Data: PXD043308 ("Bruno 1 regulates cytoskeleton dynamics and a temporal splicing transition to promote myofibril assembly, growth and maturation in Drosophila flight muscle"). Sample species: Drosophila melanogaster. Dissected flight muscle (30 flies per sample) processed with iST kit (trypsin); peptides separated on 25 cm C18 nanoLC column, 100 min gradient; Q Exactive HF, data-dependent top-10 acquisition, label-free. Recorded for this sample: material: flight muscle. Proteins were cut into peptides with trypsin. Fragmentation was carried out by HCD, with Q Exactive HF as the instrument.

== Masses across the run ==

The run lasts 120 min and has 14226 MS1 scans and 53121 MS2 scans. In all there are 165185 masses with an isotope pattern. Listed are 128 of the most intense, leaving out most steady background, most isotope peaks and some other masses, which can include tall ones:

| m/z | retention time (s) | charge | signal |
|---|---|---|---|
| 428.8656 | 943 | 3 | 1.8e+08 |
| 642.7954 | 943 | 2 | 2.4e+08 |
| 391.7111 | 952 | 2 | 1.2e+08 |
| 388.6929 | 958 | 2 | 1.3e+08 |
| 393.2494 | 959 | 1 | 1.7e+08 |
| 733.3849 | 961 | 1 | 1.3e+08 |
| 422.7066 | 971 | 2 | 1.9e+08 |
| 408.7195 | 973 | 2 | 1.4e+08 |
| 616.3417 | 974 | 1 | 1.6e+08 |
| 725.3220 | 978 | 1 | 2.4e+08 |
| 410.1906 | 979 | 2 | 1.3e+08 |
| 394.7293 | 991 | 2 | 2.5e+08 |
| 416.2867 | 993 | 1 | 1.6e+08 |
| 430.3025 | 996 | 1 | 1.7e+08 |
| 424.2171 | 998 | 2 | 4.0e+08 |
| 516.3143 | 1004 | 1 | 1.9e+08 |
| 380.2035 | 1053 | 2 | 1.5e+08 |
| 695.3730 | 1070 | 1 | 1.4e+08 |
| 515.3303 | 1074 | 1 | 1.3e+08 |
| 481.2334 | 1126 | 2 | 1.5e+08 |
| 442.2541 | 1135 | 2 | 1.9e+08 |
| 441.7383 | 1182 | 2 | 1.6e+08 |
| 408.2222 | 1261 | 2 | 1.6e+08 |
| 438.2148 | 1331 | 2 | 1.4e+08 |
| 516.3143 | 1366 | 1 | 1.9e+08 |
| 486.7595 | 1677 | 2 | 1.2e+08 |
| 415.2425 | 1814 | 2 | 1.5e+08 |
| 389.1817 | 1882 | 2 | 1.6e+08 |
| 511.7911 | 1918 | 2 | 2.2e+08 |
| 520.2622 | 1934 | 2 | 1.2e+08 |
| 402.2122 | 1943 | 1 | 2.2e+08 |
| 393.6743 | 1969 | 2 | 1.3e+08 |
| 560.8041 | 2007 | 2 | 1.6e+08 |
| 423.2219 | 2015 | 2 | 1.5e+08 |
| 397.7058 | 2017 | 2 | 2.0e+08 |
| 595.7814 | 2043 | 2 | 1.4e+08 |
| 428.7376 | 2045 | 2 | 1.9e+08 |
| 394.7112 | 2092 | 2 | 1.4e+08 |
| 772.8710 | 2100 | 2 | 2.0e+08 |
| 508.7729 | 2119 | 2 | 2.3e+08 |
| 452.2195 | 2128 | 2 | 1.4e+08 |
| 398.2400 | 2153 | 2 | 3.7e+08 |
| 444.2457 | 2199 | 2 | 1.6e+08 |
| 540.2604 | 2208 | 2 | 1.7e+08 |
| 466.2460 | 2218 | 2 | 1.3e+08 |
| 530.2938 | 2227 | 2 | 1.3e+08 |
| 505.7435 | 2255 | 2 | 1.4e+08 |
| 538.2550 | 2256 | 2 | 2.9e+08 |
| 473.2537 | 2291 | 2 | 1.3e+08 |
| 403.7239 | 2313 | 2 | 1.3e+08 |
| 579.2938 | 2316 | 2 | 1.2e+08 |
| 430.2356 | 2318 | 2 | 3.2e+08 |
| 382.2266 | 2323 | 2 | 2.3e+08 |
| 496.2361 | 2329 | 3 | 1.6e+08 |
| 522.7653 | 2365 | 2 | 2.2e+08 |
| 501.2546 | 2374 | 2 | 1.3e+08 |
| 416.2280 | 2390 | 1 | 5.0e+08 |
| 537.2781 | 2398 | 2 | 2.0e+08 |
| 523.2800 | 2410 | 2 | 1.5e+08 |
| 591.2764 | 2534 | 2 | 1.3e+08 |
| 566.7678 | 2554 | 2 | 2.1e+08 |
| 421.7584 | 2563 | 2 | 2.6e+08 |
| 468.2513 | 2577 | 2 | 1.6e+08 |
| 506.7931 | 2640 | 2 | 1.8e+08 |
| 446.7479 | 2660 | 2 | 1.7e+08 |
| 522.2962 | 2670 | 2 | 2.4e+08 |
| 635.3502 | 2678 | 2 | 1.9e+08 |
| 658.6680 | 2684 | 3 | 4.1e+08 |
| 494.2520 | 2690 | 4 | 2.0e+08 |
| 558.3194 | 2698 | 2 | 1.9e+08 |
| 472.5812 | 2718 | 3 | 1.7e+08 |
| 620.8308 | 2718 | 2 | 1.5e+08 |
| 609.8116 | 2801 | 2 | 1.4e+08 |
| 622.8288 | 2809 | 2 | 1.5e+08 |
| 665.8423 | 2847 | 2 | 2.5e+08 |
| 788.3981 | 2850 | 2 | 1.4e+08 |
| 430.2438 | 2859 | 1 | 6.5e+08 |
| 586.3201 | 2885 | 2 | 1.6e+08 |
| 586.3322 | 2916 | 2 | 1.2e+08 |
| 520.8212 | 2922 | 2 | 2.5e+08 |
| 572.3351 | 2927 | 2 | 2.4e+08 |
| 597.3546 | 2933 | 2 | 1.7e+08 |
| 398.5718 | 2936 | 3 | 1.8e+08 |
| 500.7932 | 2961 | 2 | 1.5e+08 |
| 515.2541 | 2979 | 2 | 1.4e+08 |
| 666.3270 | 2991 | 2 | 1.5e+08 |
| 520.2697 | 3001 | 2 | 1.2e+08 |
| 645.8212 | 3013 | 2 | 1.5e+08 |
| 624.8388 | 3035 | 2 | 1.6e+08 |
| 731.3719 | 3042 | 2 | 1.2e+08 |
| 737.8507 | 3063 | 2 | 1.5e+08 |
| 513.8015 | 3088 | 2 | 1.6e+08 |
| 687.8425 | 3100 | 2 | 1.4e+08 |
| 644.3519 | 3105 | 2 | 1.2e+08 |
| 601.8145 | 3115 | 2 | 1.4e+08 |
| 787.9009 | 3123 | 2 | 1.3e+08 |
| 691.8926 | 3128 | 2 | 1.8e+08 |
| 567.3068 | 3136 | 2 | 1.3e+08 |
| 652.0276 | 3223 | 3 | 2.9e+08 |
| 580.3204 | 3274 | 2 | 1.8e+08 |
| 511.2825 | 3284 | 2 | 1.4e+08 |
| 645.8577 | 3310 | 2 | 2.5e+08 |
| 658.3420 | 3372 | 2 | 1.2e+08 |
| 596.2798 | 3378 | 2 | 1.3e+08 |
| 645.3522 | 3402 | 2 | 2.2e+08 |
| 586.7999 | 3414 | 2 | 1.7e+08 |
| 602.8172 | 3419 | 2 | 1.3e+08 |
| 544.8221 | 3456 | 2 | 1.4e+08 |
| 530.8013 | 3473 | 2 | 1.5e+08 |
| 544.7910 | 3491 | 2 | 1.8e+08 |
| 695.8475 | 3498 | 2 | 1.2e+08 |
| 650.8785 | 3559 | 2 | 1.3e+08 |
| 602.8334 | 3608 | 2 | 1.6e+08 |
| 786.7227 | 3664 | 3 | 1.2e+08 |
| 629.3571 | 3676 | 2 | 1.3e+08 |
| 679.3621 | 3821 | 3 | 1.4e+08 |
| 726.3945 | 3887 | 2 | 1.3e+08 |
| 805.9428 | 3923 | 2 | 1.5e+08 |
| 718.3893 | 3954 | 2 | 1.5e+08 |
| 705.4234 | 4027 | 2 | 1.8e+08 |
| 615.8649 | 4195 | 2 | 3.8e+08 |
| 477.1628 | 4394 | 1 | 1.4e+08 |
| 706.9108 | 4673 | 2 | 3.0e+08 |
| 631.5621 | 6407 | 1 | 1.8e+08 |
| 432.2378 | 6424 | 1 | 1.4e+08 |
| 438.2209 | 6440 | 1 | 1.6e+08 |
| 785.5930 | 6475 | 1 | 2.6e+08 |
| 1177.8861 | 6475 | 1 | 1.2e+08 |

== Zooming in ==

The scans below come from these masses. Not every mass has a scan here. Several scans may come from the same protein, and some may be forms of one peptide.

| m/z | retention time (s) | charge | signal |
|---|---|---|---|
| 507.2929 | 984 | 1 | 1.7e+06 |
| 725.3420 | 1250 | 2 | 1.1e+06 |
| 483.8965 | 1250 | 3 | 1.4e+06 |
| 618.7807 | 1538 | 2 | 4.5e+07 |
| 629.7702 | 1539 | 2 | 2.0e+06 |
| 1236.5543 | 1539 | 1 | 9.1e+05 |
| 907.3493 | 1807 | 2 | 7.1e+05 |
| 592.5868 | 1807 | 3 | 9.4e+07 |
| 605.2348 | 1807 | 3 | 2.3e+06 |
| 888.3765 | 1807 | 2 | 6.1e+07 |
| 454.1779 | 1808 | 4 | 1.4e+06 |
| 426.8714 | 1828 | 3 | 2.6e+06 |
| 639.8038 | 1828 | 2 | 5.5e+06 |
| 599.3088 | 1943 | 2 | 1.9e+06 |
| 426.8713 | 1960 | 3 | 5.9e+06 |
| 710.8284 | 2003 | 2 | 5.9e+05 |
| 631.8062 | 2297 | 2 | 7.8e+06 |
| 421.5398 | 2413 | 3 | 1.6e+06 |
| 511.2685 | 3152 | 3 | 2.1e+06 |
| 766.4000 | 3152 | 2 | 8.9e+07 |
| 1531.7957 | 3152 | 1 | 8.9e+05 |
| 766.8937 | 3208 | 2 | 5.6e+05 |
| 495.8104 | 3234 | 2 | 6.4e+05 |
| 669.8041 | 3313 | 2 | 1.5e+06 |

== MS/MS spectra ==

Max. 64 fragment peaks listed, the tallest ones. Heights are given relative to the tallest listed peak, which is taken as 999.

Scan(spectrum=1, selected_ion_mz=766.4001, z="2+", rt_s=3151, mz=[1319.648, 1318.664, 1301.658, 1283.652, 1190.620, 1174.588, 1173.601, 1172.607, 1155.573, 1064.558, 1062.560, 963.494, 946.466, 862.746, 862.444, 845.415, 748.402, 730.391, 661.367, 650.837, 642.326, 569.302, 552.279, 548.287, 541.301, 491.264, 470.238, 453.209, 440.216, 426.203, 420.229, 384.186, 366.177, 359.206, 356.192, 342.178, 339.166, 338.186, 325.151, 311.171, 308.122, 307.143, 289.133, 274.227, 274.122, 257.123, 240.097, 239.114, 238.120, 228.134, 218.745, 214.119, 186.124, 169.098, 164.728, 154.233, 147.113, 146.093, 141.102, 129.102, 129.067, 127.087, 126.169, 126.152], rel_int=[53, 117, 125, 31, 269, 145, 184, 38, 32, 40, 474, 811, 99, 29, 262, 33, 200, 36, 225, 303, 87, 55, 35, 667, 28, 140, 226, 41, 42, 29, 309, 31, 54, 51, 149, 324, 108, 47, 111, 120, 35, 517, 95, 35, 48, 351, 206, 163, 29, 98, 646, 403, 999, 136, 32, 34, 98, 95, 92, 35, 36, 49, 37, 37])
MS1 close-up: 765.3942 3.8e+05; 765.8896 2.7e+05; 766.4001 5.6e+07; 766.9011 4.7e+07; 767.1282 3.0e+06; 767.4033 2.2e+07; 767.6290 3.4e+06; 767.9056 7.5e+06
Matched peaks: y1+ +K (147.113) | y2+ +C(cam) (307.143) | y3+ +L (420.229) | y4+ +A (491.264) | y5+ +G (548.287) | y6+ +I (661.367) | y7+ +S (748.402) | y8+ +N (862.444) | y9+ +T (963.494) | y10+ +V (1062.560) | y11+ +Q (1190.620) | b2+ +NV (214.119) | b3+ +Q (342.178) | b4+ +Q (470.238) | b5+ +V (569.302) | y1-H2O+ (129.102) | y2-H2O+ (289.133) | y7-H2O+ (730.391) | y8-NH3+ (845.415) | y9-NH3+ (946.466) | y11-H2O+ (1172.607) | y11-NH3+ (1173.601) | y12-NH3+ (1301.658) | y12-H2O++ (650.837) | b3-NH3+ (325.151) | b4-NH3+ (453.209) | b5-NH3+ (552.279) | a2+ (186.124) | int. GA (129.067) | int. VQ (228.134) | int. QQ (257.123) | int. LC(cam) (274.122) | int. VQQ (356.192)
Peptide matches: {"NVQQVTNSIGALC(cam)K": "confident, 99%"}

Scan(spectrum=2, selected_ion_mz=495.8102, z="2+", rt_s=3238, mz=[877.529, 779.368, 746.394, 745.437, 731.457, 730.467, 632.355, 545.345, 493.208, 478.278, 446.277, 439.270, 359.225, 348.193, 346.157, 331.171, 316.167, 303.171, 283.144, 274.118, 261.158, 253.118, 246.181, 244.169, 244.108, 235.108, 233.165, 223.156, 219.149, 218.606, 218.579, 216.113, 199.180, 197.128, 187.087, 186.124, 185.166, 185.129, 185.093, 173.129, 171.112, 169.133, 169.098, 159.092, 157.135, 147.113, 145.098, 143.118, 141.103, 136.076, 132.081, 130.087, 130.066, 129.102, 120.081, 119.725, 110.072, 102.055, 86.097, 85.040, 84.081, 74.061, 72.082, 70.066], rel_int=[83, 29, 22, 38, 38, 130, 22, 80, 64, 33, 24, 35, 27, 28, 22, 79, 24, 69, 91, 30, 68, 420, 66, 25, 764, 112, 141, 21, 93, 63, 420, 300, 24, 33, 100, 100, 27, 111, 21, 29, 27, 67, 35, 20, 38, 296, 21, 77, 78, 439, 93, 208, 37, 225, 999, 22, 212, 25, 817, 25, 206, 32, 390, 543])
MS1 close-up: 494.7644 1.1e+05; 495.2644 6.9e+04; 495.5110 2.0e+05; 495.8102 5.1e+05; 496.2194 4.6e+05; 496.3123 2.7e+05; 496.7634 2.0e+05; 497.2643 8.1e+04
Matched peaks: y1+ +K (147.113) | y2+ +V (246.181) | y4+ +WL (545.345) | y5+ +K(cam) (730.467) | y6+ +F (877.529) | y6++ (439.270) | b2+ +LF (261.158) | b3+ +K(cam) (446.277) | b4+ +W (632.355) | b5+ +L (745.437) | y1-H2O+ (129.102) | y1-NH3+ (130.087) | a2+ (233.165) | imm(V) (72.082) | imm(K-NH3) (84.081) | imm(L/I) (86.097) | imm(F) (120.081) | imm(W) (159.092)
Peptide matches: {"LFK(cam)WLVK": "likely, 75%", "none of these": "unlikely, 25%"}

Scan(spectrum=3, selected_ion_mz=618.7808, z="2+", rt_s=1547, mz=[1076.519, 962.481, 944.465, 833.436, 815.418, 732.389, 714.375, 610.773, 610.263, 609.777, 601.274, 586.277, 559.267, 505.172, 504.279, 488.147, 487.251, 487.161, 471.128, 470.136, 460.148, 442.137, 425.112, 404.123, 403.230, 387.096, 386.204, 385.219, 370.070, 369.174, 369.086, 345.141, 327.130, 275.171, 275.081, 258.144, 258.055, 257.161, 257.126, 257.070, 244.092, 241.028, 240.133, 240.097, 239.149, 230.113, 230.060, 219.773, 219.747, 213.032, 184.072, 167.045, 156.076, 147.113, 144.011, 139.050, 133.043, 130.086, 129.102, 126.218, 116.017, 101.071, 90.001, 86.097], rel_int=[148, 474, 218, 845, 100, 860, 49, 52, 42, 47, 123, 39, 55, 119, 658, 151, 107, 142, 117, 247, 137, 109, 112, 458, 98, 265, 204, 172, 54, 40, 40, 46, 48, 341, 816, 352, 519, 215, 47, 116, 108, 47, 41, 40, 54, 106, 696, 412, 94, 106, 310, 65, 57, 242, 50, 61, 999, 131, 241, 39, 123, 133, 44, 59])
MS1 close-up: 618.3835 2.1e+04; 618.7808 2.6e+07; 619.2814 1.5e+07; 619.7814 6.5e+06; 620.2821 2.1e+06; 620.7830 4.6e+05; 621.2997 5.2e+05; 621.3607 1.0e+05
Matched peaks: y1+ +K (147.113) | y2+ +Q (275.171) | y3+ +Q (403.230) | y4+ +T (504.279) | y6+ +LD (732.389) | y7+ +T (833.436) | y8+ +E (962.481) | y9+ +N (1076.519) | b2+ +C(cam)N (275.081) | b3+ +E (404.123) | b4+ +T (505.172) | y1-H2O+ (129.102) | y1-NH3+ (130.086) | y2-H2O+ (257.161) | y2-NH3+ (258.144) | y3-H2O+ (385.219) | y3-NH3+ (386.204) | y4-NH3+ (487.251) | y6-H2O+ (714.375) | y7-H2O+ (815.418) | y8-H2O+ (944.465) | b2-H2O+ (257.070) | b2-NH3+ (258.055) | b3-NH3+ (387.096) | b4-H2O+ (487.161) | b4-NH3+ (488.147) | a1+ (133.043) | prec-H2O++ (609.777) | prec-NH3++ (610.263) | int. TQ (230.113) | int. NE (244.092) | int. QQ (257.126) | int. NET-H2O (327.130) | int. NET (345.141) | imm(L/I) (86.097) | imm(Q) (101.071)
Peptide matches: {"C(cam)NETLDTQQK": "confident, 99%"}

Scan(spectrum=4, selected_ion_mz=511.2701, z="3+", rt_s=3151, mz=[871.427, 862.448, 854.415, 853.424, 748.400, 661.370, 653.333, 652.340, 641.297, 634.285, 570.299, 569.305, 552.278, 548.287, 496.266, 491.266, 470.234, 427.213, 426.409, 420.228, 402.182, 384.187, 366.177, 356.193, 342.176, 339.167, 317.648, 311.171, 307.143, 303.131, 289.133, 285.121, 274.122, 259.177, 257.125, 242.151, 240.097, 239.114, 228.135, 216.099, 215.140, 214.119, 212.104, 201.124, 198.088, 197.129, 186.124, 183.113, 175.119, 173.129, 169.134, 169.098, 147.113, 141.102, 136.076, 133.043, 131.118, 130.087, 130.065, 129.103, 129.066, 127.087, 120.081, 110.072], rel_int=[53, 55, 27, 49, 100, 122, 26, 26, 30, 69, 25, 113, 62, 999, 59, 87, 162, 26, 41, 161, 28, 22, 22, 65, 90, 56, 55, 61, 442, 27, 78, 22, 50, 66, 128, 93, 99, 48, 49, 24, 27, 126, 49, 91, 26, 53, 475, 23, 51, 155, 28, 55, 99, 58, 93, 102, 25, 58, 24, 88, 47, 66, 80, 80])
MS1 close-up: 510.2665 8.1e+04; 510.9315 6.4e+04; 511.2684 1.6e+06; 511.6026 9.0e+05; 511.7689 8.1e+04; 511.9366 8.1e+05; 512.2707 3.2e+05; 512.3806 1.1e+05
Same neutral mass as scan 1, at another charge and at about the same time. The peaks in common include scan 1's y1+, y2+, y3+, y4+, y5+, y6+, y7+ and y8+.
Matched peaks: y1+ +K (147.113) | y2+ +C(cam) (307.143) | y3+ +L (420.228) | y4+ +A (491.266) | y5+ +G (548.287) | y6+ +I (661.370) | y7+ +S (748.400) | y8+ +N (862.448) | b2+ +NV (214.119) | b3+ +Q (342.176) | b4+ +Q (470.234) | b5+ +V (569.305) | b8+ +TNS (871.427) | y1-H2O+ (129.103) | y1-NH3+ (130.087) | y2-H2O+ (289.133) | b5-NH3+ (552.278) | b6-H2O+ (652.340) | b6-NH3+ (653.333) | b8-H2O+ (853.424) | a2+ (186.124) | int. GA (129.066) | int. VT-CO (173.129) | int. VT-H2O (183.113) | int. TN-H2O (198.088) | int. VT (201.124) | int. TN (216.099) | int. VQ (228.135) | int. IGA (242.151) | int. QQ (257.125) | int. LC(cam) (274.122) | int. TNS-H2O (285.121) | int. TNS (303.131) | int. VQQ (356.193) | int. GALC(cam) (402.182) | imm(C(cam)) (133.043)
Peptide matches: {"NVQQVTNSIGALC(cam)K": "confident, 99%"}

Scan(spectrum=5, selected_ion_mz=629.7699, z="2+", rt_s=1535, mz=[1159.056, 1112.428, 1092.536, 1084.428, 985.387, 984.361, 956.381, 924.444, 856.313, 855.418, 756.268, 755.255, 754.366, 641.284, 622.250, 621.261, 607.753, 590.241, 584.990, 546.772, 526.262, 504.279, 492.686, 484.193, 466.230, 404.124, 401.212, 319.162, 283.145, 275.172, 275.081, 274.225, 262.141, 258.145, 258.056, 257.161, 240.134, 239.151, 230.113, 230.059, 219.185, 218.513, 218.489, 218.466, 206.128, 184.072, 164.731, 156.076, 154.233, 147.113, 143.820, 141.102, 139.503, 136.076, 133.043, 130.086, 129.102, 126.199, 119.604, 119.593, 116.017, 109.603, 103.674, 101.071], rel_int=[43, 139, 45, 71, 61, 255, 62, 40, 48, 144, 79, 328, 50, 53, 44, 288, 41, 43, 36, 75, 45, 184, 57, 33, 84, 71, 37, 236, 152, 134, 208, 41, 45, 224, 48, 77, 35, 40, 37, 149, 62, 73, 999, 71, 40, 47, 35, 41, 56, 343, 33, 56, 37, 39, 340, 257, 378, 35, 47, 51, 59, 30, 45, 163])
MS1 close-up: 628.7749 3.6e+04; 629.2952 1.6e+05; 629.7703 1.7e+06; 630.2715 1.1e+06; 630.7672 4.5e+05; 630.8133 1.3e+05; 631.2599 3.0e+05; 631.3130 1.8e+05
Compared with scan 3, this peptide measures about 21.98 Da heavier. Recurring here: that scan's b2+, b3+, y1+, y2+ and y4+. Moved by the same mass: scan 3's y6+ to 754.366, y7+ to 855.418.
Matched peaks: y1+ +K (147.113) | y2+ +Q (275.172) | y4+ +TQ (504.279) | y5+ +D(na) (641.284) | y6+ +L (754.366) | y7+ +T (855.418) | b2+ +C(cam)N (275.081) | b3+ +E (404.124) | b6+ +TLD(na) (755.255) | b7+ +T (856.313) | b8+ +Q (984.361) | b9+ +Q (1112.428) | y1-H2O+ (129.102) | y1-NH3+ (130.086) | y2-H2O+ (257.161) | y2-NH3+ (258.145) | b2-NH3+ (258.056) | a1+ (133.043) | a8+ (956.381) | a9+ (1084.428) | prec-NH3++ (621.261) | int. TQ (230.113) | imm(Q) (101.071)
Peptide matches: {"C(cam)NETLDTQQK, carrying a sodium ion in place of a proton (+21.982 Da) at an undetermined site": "probable, 90%"}

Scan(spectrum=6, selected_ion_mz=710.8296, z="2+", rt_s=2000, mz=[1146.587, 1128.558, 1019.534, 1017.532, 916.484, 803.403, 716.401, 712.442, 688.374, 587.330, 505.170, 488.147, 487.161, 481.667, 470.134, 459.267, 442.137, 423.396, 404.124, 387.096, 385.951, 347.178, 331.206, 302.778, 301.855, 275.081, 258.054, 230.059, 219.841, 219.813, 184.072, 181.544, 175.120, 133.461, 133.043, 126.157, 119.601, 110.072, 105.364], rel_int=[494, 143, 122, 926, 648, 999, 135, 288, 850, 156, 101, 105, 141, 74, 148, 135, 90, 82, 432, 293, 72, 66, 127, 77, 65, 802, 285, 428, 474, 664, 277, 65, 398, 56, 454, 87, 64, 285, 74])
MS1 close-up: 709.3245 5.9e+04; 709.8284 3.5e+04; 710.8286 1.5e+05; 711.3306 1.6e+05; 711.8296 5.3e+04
Relative to scan 3, the neutral mass is about 184.10 Da heavier. Recurring here: scan 3's b2+, b3+ and b4+. Shifted by that mass: that scan's y1+ to 331.206 (y2+ here), y2+ to 459.267 (y3+ here), y3+ to 587.330 (y4+ here), y4+ to 688.374 (y5+ here), y6+ to 916.484 (y7+ here).
Matched peaks: y1+ +R (175.120) | y2+ +K(fo) (331.206) | y3+ +Q (459.267) | y4+ +Q (587.330) | y5+ +T (688.374) | y6+ +D (803.403) | y7+ +L (916.484) | y8+ +T (1017.532) | y9+ +E (1146.587) | b2+ +C(cam)N (275.081) | b3+ +E (404.124) | b4+ +T (505.170) | y9-H2O+ (1128.558) | b2-NH3+ (258.054) | b3-NH3+ (387.096) | b4-H2O+ (487.161) | b4-NH3+ (488.147) | a1+ (133.043)
Peptide matches: {"C(cam)NETLDTQQK(fo)R": "probable, 90%"}

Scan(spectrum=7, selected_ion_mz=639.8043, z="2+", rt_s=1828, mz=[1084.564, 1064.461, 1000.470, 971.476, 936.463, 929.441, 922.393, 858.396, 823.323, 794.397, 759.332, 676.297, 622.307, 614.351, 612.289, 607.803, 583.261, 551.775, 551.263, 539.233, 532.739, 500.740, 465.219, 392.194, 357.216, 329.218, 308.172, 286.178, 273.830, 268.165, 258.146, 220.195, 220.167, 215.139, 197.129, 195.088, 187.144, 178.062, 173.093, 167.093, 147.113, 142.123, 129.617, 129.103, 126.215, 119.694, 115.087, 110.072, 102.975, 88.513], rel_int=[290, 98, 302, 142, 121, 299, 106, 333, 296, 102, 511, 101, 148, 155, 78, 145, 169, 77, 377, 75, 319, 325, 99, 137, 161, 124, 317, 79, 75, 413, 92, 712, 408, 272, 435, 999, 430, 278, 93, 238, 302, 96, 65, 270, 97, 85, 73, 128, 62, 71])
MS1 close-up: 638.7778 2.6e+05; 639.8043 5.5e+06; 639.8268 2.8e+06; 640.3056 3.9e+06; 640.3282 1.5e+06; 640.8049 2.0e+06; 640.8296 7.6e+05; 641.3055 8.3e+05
Matched peaks: y1+ +K (147.113) | y4+ +GGM (392.194) | y5+ +M(ox) (539.233) | y6+ +H (676.297) | y7+ +M(ox) (823.323) | y8+ +V (922.393) | y10+ +AA (1064.461) | y10++ (532.739) | y11++ +T (583.261) | b2+ +IT (215.139) | b3+ +A (286.178) | b4+ +A (357.216) | y1-H2O+ (129.103) | y6-CH4SO+ (612.289) | y7-CH4SO+ (759.332) | y8-CH4SO+ (858.396) | y10-CH4SO+ (1000.470) | y10-CH4SO++ (500.740) | y11-CH4SO++ (551.263) | b2-H2O+ (197.129) | b3-H2O+ (268.165) | a2+ (187.144) | a4+ (329.218) | prec-CH4SO++ (607.803) | imm(H) (110.072)
Peptide matches: {"ITAAVM(ox)HM(ox)GGMK": "probable, 95%", "ITAAVM(ox)HMGGM(ox)K": "unlikely, 5%"}

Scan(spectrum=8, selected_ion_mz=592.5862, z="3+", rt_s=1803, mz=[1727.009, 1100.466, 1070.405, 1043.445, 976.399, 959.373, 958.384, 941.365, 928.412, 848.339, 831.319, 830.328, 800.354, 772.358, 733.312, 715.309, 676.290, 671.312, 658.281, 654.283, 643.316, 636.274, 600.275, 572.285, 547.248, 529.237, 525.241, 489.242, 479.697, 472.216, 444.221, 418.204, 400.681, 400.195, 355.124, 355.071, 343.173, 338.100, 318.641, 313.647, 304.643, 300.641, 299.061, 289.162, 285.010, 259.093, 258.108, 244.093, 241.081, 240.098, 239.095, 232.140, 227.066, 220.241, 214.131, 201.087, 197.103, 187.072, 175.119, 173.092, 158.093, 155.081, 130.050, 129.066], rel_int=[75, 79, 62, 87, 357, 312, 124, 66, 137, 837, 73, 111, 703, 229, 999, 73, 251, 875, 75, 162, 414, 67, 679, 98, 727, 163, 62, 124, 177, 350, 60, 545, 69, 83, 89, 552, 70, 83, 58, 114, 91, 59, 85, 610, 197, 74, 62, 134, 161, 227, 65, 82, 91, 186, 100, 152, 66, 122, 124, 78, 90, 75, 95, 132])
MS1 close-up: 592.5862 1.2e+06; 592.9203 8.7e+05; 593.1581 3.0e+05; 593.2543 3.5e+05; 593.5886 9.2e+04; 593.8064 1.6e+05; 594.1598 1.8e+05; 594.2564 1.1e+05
Matched peaks: y1+ +R (175.119) | y2+ +G (232.140) | y3+ +G (289.162) | y4+ +E (418.204) | y5+ +E (547.248) | y6+ +E (676.290) | y7+ +G (733.312) | y8+ +D (848.339) | y9+ +Q (976.399) | b2+ +GR (214.131) | b3+ +E (343.173) | b4+ +E (472.216) | b5+ +Q (600.275) | b5++ (300.641) | b6+ +A (671.312) | b7+ +E (800.354) | b7++ (400.681) | b8+ +Q (928.412) | b9+ +D (1043.445) | b10+ +G (1100.466) | y1-NH3+ (158.093) | y4-H2O+ (400.195) | y5-H2O+ (529.237) | y6-H2O+ (658.281) | y7-H2O+ (715.309) | y8-H2O+ (830.328) | y8-NH3+ (831.319) | y9-H2O+ (958.384) | y9-NH3+ (959.373) | y9-H2O++ (479.697) | b2-NH3+ (197.103) | b6-NH3+ (654.283) | a4+ (444.221) | a6+ (643.316) | a7+ (772.358) | int. AE-CO (173.092) | int. GE (187.072) | int. AE (201.087) | int. EQ-H2O (240.098) | int. EE-H2O (241.081) | int. QD (244.093) | int. EQ (258.108) | int. EE (259.093)
Peptide matches: {"GREEQAEQDGEEEGGR": "confident, 99%"}

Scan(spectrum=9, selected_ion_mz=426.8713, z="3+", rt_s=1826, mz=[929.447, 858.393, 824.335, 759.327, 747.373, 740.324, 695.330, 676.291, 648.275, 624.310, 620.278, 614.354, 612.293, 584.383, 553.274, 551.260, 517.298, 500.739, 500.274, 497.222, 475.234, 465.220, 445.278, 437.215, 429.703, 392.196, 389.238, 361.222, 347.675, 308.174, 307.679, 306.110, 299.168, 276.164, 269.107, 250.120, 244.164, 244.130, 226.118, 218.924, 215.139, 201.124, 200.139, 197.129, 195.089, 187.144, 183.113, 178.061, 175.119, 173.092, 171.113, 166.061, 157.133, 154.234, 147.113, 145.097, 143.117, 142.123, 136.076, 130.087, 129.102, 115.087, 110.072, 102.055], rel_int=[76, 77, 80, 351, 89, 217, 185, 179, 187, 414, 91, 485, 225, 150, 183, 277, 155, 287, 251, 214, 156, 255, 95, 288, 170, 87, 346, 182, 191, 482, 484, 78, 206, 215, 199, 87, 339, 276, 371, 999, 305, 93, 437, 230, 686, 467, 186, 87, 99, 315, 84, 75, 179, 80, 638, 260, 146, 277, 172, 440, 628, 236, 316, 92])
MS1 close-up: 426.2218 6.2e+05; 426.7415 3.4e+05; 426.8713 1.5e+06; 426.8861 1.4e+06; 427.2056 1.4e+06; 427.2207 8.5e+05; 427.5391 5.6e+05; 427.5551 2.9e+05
The same neutral mass as scan 7, at another charge and at about the same time. Shared peaks include that scan's b2+, y1+, y4+ and y6+.
Matched peaks: y1+ +K (147.113) | y4+ +GGM (392.196) | y6+ +HM(ox) (676.291) | y9++ +AVM(ox) (497.222) | b2+ +IT (215.139) | y1-H2O+ (129.102) | y1-NH3+ (130.087) | y5-CH4SO+ (475.234) | y6-CH4SO+ (612.293) | y7-CH4SO+ (759.327) | y8-CH4SO+ (858.393) | y9-CH4SO++ (465.220) | b2-H2O+ (197.129) | a2+ (187.144) | imm(H) (110.072)
Peptide matches: {"ITAAVM(ox)HM(ox)GGMK": "probable, 90%"}
Probably mixed in: GHLENNPQLEK/3 at m/z 426.89, with b2+ (195.089) | b3+ (308.174) | y3+ (389.238) | b4+ (437.215) | y4+ (517.298) | b5+ (551.260) | y5+ (614.354)

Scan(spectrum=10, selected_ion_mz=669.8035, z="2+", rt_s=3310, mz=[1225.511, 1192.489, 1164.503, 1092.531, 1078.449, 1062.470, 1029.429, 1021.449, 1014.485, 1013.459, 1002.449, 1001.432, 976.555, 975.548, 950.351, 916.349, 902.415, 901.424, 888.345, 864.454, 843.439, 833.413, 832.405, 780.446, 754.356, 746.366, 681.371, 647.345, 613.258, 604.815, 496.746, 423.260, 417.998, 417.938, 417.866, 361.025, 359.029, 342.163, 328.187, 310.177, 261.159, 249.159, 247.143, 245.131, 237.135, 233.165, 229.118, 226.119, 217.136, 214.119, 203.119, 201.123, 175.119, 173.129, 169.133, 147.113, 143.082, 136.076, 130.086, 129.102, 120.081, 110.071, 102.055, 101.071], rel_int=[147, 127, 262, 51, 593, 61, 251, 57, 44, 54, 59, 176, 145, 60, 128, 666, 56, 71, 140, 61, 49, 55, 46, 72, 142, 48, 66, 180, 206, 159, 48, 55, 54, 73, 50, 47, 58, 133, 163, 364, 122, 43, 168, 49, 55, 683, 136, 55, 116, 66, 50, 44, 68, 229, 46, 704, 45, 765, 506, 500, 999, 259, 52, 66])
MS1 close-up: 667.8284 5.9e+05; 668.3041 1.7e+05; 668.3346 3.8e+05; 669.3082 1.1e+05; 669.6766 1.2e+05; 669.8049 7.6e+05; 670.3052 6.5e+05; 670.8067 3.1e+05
Matched peaks: y1+ +K (147.113) | y2+ +Y (310.177) | y3+ +L (423.260) | y6+ +TAE(na) (746.366) | y9+ +GC(cam)D (1078.449) | y10+ +F (1225.511) | y10++ (613.258) | b2+ +LF (261.159) | b8+ (916.349) | b9+ +L (1029.429) | b10+ +Y (1192.489) | y1-H2O+ (129.102) | y1-NH3+ (130.086) | a2+ (233.165) | a8+ (888.345) | a9+ (1001.432) | a10+ (1164.503) | imm(F) (120.081) | imm(Y) (136.076)
Peptide matches: {"LFGC(cam)DTAELYK plus a sodium ion in place of a proton (+21.982 Da), site not determined": "probable, 90%"}

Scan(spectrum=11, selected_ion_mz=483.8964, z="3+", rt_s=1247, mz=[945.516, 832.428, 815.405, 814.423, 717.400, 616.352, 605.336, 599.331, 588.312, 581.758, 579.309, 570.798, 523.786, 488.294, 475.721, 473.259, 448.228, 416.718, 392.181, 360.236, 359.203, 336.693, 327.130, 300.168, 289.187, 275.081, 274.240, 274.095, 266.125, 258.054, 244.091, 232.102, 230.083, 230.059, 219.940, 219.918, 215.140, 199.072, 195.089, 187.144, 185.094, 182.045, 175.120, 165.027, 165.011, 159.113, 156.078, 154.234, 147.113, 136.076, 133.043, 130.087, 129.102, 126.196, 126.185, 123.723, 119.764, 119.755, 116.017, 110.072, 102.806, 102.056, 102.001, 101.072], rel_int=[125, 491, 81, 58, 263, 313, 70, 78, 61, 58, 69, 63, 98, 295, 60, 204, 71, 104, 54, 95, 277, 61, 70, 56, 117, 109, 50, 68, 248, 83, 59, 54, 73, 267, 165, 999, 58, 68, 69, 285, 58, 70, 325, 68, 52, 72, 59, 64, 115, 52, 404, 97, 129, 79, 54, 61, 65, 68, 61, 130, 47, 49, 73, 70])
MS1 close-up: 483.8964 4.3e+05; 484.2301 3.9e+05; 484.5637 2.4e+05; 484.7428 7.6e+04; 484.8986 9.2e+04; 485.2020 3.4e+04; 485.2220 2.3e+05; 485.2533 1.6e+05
Against scan 6, the neutral mass is about 29.02 Da heavier. Recurring here: scan 6's b2+ and y1+. Shifted by that mass: that scan's y2+ to 360.236, y3+ to 488.294, y4+ to 616.352, y5+ to 717.400, y6+ to 832.428.
Matched peaks: y1+ +R (175.120) | y2+ +K(cam) (360.236) | y3+ +Q (488.294) | y4+ +Q (616.352) | y5+ +T (717.400) | y5++ (359.203) | y6+ +D (832.428) | y6++ (416.718) | y7+ +L (945.516) | y7++ (473.259) | y8++ +T (523.786) | y9++ +E (588.312) | b2+ +C(cam)N (275.081) | y4-NH3+ (599.331) | y4-NH3++ (300.168) | y6-H2O+ (814.423) | y6-NH3+ (815.405) | b2-NH3+ (258.054) | a1+ (133.043) | int. TL-CO (187.144) | int. TL (215.140) | int. NE (244.091) | imm(Q) (101.072) | imm(E) (102.056)
Peptide matches: {"C(cam)NETLDTQQK(cam)R": "probable, 90%"}

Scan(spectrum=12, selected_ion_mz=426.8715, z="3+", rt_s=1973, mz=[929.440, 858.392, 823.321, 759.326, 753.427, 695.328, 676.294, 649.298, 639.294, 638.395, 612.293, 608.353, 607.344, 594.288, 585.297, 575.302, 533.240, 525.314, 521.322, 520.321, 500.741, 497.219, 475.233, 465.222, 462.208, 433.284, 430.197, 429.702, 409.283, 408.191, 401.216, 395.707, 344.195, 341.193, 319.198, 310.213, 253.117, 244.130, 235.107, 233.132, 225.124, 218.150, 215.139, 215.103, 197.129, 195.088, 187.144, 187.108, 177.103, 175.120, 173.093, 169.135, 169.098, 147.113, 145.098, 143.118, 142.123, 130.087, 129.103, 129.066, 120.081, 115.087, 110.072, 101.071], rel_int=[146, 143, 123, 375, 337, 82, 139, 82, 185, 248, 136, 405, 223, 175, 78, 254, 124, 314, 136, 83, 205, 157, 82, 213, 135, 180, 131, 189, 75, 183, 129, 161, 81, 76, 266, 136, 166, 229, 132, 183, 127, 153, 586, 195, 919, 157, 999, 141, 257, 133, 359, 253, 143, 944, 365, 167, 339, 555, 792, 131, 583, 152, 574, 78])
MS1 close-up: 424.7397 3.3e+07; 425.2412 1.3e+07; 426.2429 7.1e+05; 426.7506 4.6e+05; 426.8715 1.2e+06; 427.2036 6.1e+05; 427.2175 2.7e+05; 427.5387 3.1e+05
The same precursor as scan 9, but 2 min later. A modification may sit on another residue here, which would move the fragments between the two sites. Recurring here: that scan's b2+, y1+, y6+ and y9++.
Matched peaks: y1+ +K (147.113) | y4+ +GGM(ox) (408.191) | y6+ +HM (676.294) | y7+ +M(ox) (823.321) | y9++ +AV (497.219) | b2+ +IT (215.139) | y1-H2O+ (129.103) | y1-NH3+ (130.087) | y4-CH4SO+ (344.195) | y5-CH4SO+ (475.233) | y6-CH4SO+ (612.293) | y7-CH4SO+ (759.326) | y8-CH4SO+ (858.392) | y9-CH4SO+ (929.440) | y9-CH4SO++ (465.222) | b2-H2O+ (197.129) | a2+ (187.144) | int. TAA (244.130) | imm(H) (110.072)
Peptide matches: {"ITAAVM(ox)HMGGM(ox)K": "probable, 90%", "ITAAVM(ox)HM(ox)GGMK": "unlikely, 5%"}

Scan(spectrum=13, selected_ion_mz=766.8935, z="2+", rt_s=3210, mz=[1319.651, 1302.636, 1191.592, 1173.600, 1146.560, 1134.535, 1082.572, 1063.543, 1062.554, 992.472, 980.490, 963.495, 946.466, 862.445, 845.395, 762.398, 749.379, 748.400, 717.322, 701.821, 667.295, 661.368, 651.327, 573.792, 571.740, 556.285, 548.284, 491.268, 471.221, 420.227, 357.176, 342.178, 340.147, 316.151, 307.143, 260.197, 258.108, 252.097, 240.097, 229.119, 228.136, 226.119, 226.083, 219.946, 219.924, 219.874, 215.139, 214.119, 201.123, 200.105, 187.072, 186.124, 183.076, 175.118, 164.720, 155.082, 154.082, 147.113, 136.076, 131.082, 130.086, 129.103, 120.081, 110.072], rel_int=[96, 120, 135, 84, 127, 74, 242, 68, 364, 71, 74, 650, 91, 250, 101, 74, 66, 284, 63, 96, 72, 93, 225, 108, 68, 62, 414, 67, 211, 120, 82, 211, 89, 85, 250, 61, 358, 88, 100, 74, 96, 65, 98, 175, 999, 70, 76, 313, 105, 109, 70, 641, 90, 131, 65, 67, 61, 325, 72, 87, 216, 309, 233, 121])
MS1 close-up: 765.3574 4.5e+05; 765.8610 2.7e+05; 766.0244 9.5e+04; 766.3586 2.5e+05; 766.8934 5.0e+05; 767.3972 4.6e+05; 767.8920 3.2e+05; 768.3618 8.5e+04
Relative to scan 4, this peptide measures about 0.98 Da heavier. Shared peaks include that scan's y1+, y2+, y3+, y4+, y5+, y6+, y7+ and y8+. Moved by the same mass: scan 4's b4+ to 471.221.
Matched peaks: y1+ +K (147.113) | y2+ +C(cam) (307.143) | y3+ +L (420.227) | y4+ +A (491.268) | y5+ +G (548.284) | y6+ +I (661.368) | y7+ +S (748.400) | y8+ +N (862.445) | y9+ +T (963.495) | y10+ +V (1062.554) | y11+ +Q(deam) (1191.592) | y12+ +Q (1319.651) | b2+ +NV (214.119) | b3+ +Q (342.178) | b4+ +Q(deam) (471.221) | y1-H2O+ (129.103) | y1-NH3+ (130.086) | y9-NH3+ (946.466) | y11-H2O+ (1173.600) | y12-NH3+ (1302.636) | y12-H2O++ (651.327) | a2+ (186.124) | int. VT (201.123) | int. VQ (228.136) | int. Q(deam)V (229.119) | int. QQ(deam) (258.108) | int. VQQ(deam) (357.176)
Peptide matches: {"NVQQ(deam)VTNSIGALC(cam)K": "confident, 99%"}

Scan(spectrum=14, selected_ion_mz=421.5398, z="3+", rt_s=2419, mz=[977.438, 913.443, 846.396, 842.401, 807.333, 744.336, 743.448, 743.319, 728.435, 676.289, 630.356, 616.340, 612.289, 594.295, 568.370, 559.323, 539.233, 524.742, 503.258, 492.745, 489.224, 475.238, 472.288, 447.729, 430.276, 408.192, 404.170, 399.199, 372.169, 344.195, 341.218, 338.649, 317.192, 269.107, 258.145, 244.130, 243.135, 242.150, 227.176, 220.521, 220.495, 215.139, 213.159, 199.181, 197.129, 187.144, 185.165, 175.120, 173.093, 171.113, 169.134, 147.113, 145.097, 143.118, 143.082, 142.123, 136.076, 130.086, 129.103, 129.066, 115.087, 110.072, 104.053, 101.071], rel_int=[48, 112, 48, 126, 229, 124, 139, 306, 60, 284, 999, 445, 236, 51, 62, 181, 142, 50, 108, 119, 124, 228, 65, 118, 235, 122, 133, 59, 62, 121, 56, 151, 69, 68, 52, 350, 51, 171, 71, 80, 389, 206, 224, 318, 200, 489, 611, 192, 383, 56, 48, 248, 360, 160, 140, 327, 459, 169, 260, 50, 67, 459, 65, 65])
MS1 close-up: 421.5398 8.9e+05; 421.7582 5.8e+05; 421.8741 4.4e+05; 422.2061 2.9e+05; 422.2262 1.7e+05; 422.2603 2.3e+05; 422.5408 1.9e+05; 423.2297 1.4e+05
Compared with scan 9, the neutral mass is about 15.99 Da lighter. Shared peaks include that scan's b2+, y1+ and y6+. Moved by the same mass, divided by the ion's charge: scan 9's y9++ to 489.224.
Matched peaks: y1+ +K (147.113) | y4+ +GGM(ox) (408.192) | y5+ +M (539.233) | y6+ +H (676.289) | y6++ (338.649) | y7+ +M (807.333) | y7++ (404.170) | y9+ +AV (977.438) | y9++ (489.224) | y10++ +A (524.742) | b2+ +IT (215.139) | y1-H2O+ (129.103) | y1-NH3+ (130.086) | y4-CH4SO+ (344.195) | y5-CH4SO+ (475.238) | y6-CH4SO+ (612.289) | y7-CH4SO++ (372.169) | y8-CH4SO+ (842.401) | y9-CH4SO+ (913.443) | y10-CH4SO++ (492.745) | b2-H2O+ (197.129) | a2+ (187.144) | int. AAV (242.150) | int. TAA (244.130) | imm(M) (104.053) | imm(H) (110.072)
Peptide matches: {"ITAAVMHMGGM(ox)K": "probable, 95%"}

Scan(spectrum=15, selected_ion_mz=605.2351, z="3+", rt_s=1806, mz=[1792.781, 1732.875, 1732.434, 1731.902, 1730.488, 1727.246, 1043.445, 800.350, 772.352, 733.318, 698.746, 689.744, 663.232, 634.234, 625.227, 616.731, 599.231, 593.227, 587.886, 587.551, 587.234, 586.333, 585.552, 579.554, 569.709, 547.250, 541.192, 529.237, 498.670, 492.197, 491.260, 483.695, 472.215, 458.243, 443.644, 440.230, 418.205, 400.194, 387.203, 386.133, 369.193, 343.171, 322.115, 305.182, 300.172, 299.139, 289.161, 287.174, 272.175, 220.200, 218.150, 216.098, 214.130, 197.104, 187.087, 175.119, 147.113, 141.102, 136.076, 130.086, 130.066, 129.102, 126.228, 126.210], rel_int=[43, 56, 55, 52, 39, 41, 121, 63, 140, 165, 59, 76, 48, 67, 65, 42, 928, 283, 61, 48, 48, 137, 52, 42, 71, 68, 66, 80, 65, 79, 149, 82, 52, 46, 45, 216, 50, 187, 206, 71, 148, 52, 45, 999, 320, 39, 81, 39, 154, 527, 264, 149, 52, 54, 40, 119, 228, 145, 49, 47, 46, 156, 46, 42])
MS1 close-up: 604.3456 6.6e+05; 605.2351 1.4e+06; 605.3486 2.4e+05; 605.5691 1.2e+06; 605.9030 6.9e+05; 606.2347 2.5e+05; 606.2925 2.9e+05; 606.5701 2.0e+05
Compared with scan 8, the neutral mass is about 37.95 Da heavier. Recurring here: scan 8's b3+, b4+, b7+, y1+, y3+, y4+, y5+ and y7+.
Matched peaks: y1+ +R (175.119) | y3+ +GG (289.161) | y4+ +E (418.205) | y5+ +E (547.250) | y7+ +GE (733.318) | y8++ +D(ca) (443.644) | b2+ +GR (214.130) | b3+ +E (343.171) | b4+ +E (472.215) | b7+ +QAE (800.350) | b9++ +QD(ca) (541.192) | b10++ +G (569.709) | b11++ +E (634.234) | b12++ +E (698.746) | y4-H2O+ (400.194) | y5-H2O+ (529.237) | y9-H2O++ (498.670) | y12-NH3++ (663.232) | b2-NH3+ (197.104) | b11-H2O++ (625.227) | b12-H2O++ (689.744) | prec-H2O+++ (599.231)
Peptide matches: {"GREEQAEQDGEEEGGR with a calcium ion in place of two protons (+37.947 Da); the site is not settled": "probable, 90%"}

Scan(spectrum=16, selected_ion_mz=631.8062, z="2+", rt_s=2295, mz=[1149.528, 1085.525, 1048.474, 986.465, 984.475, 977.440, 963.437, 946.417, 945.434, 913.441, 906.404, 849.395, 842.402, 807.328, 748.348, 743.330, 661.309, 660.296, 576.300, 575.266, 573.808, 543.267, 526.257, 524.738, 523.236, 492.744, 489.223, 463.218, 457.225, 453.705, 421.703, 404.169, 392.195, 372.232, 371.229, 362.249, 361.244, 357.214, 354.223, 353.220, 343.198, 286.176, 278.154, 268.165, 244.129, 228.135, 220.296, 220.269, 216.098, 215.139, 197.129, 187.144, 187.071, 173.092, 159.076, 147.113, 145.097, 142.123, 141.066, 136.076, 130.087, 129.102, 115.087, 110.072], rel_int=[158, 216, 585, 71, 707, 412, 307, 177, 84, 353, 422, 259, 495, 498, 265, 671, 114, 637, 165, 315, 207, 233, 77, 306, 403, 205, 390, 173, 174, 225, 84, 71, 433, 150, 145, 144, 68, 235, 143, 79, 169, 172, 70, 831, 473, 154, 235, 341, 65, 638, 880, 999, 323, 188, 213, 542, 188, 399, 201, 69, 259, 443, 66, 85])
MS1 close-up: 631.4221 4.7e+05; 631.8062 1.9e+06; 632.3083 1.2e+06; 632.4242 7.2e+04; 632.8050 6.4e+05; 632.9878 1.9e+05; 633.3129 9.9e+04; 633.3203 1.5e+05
Same neutral mass as scan 14, in a different charge state, but 2 min earlier. A modification may sit on another residue here, which would move the fragments between the two sites. Shared peaks include scan 14's b2+, y1+, y7+, y7++, y9+, y9++ and y10++.
Matched peaks: y1+ +K (147.113) | y2+ +M (278.154) | y4+ +GG (392.195) | y5+ +M (523.236) | y6+ +H (660.296) | y7+ +M(ox) (807.328) | y7++ (404.169) | y8+ +V (906.404) | y8++ (453.705) | y9+ +A (977.440) | y9++ (489.223) | y10+ +A (1048.474) | y10++ (524.738) | y11+ +T (1149.528) | y11++ (575.266) | b2+ +IT (215.139) | b3+ +A (286.176) | b4+ +A (357.214) | y1-H2O+ (129.102) | y1-NH3+ (130.087) | y7-CH4SO+ (743.330) | y8-CH4SO+ (842.402) | y8-CH4SO++ (421.703) | y9-CH4SO+ (913.441) | y9-CH4SO++ (457.225) | y10-CH4SO+ (984.475) | y10-CH4SO++ (492.744) | y11-CH4SO+ (1085.525) | y11-CH4SO++ (543.267) | b2-H2O+ (197.129) | b3-H2O+ (268.165) | a2+ (187.144) | int. TA-CO (145.097) | int. TA (173.092) | int. TAA (244.129) | int. TAAV (343.198) | imm(H) (110.072)
Peptide matches: {"ITAAVM(ox)HMGGMK": "confident, 99%"}

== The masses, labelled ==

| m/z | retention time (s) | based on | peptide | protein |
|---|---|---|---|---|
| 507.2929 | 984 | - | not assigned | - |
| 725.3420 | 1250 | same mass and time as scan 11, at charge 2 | C(cam)NETLDTQQK(cam)R | Mhc |
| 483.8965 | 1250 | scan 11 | C(cam)NETLDTQQK(cam)R | Mhc |
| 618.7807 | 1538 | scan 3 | C(cam)NETLDTQQK | Mhc |
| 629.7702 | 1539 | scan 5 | C(cam)NETLDTQQK with a sodium ion in place of a proton (+21.982 Da) (unlocalised) | Mhc |
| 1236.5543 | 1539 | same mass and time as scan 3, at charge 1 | C(cam)NETLDTQQK | Mhc |
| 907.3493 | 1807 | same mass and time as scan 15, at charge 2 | GREEQAEQDGEEEGGR plus a calcium ion in place of two protons (+37.947 Da), site not determined | Mhc |
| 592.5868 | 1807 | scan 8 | GREEQAEQDGEEEGGR | Mhc |
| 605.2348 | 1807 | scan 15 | GREEQAEQDGEEEGGR + a calcium ion in place of two protons (+37.947 Da) (site open) | Mhc |
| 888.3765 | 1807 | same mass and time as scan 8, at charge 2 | GREEQAEQDGEEEGGR | Mhc |
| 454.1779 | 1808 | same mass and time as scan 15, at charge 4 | GREEQAEQDGEEEGGR plus a calcium ion in place of two protons (+37.947 Da), site not determined | Mhc |
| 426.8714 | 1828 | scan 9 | ITAAVM(ox)HM(ox)GGMK | Mhc |
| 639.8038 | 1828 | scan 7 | ITAAVM(ox)HM(ox)GGMK (site uncertain) | Mhc |
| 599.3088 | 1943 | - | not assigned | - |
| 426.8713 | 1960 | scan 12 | ITAAVM(ox)HMGGM(ox)K (site uncertain) | Mhc |
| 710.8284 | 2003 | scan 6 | C(cam)NETLDTQQK(fo)R | Mhc |
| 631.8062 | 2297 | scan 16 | ITAAVM(ox)HMGGMK | Mhc |
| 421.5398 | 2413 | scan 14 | ITAAVMHMGGM(ox)K | Mhc |
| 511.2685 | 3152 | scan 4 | NVQQVTNSIGALC(cam)K | Mhc |
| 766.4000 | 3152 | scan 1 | NVQQVTNSIGALC(cam)K | Mhc |
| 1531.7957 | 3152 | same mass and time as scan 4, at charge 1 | NVQQVTNSIGALC(cam)K | Mhc |
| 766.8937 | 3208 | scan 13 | NVQQ(deam)VTNSIGALC(cam)K | Mhc |
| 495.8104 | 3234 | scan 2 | LFK(cam)WLVK (uncertain) | Mhc, if the peptide is right |
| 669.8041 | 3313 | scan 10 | LFGC(cam)DTAELYK plus a sodium ion in place of a proton (+21.982 Da), site not determined | Mhc |

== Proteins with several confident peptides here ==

- Scans 1, 3, 4, 5, 6, 7, 8, 9, 10, 11, 12, 13, 14, 15 and 16: 6 peptides of Myosin heavy chain, muscle (Mhc, P05661). These scans cover residues 351-362, 367-382, 386-396, 415-428 and 442-452 of its 1962 residues. Scan 2 may belong here too.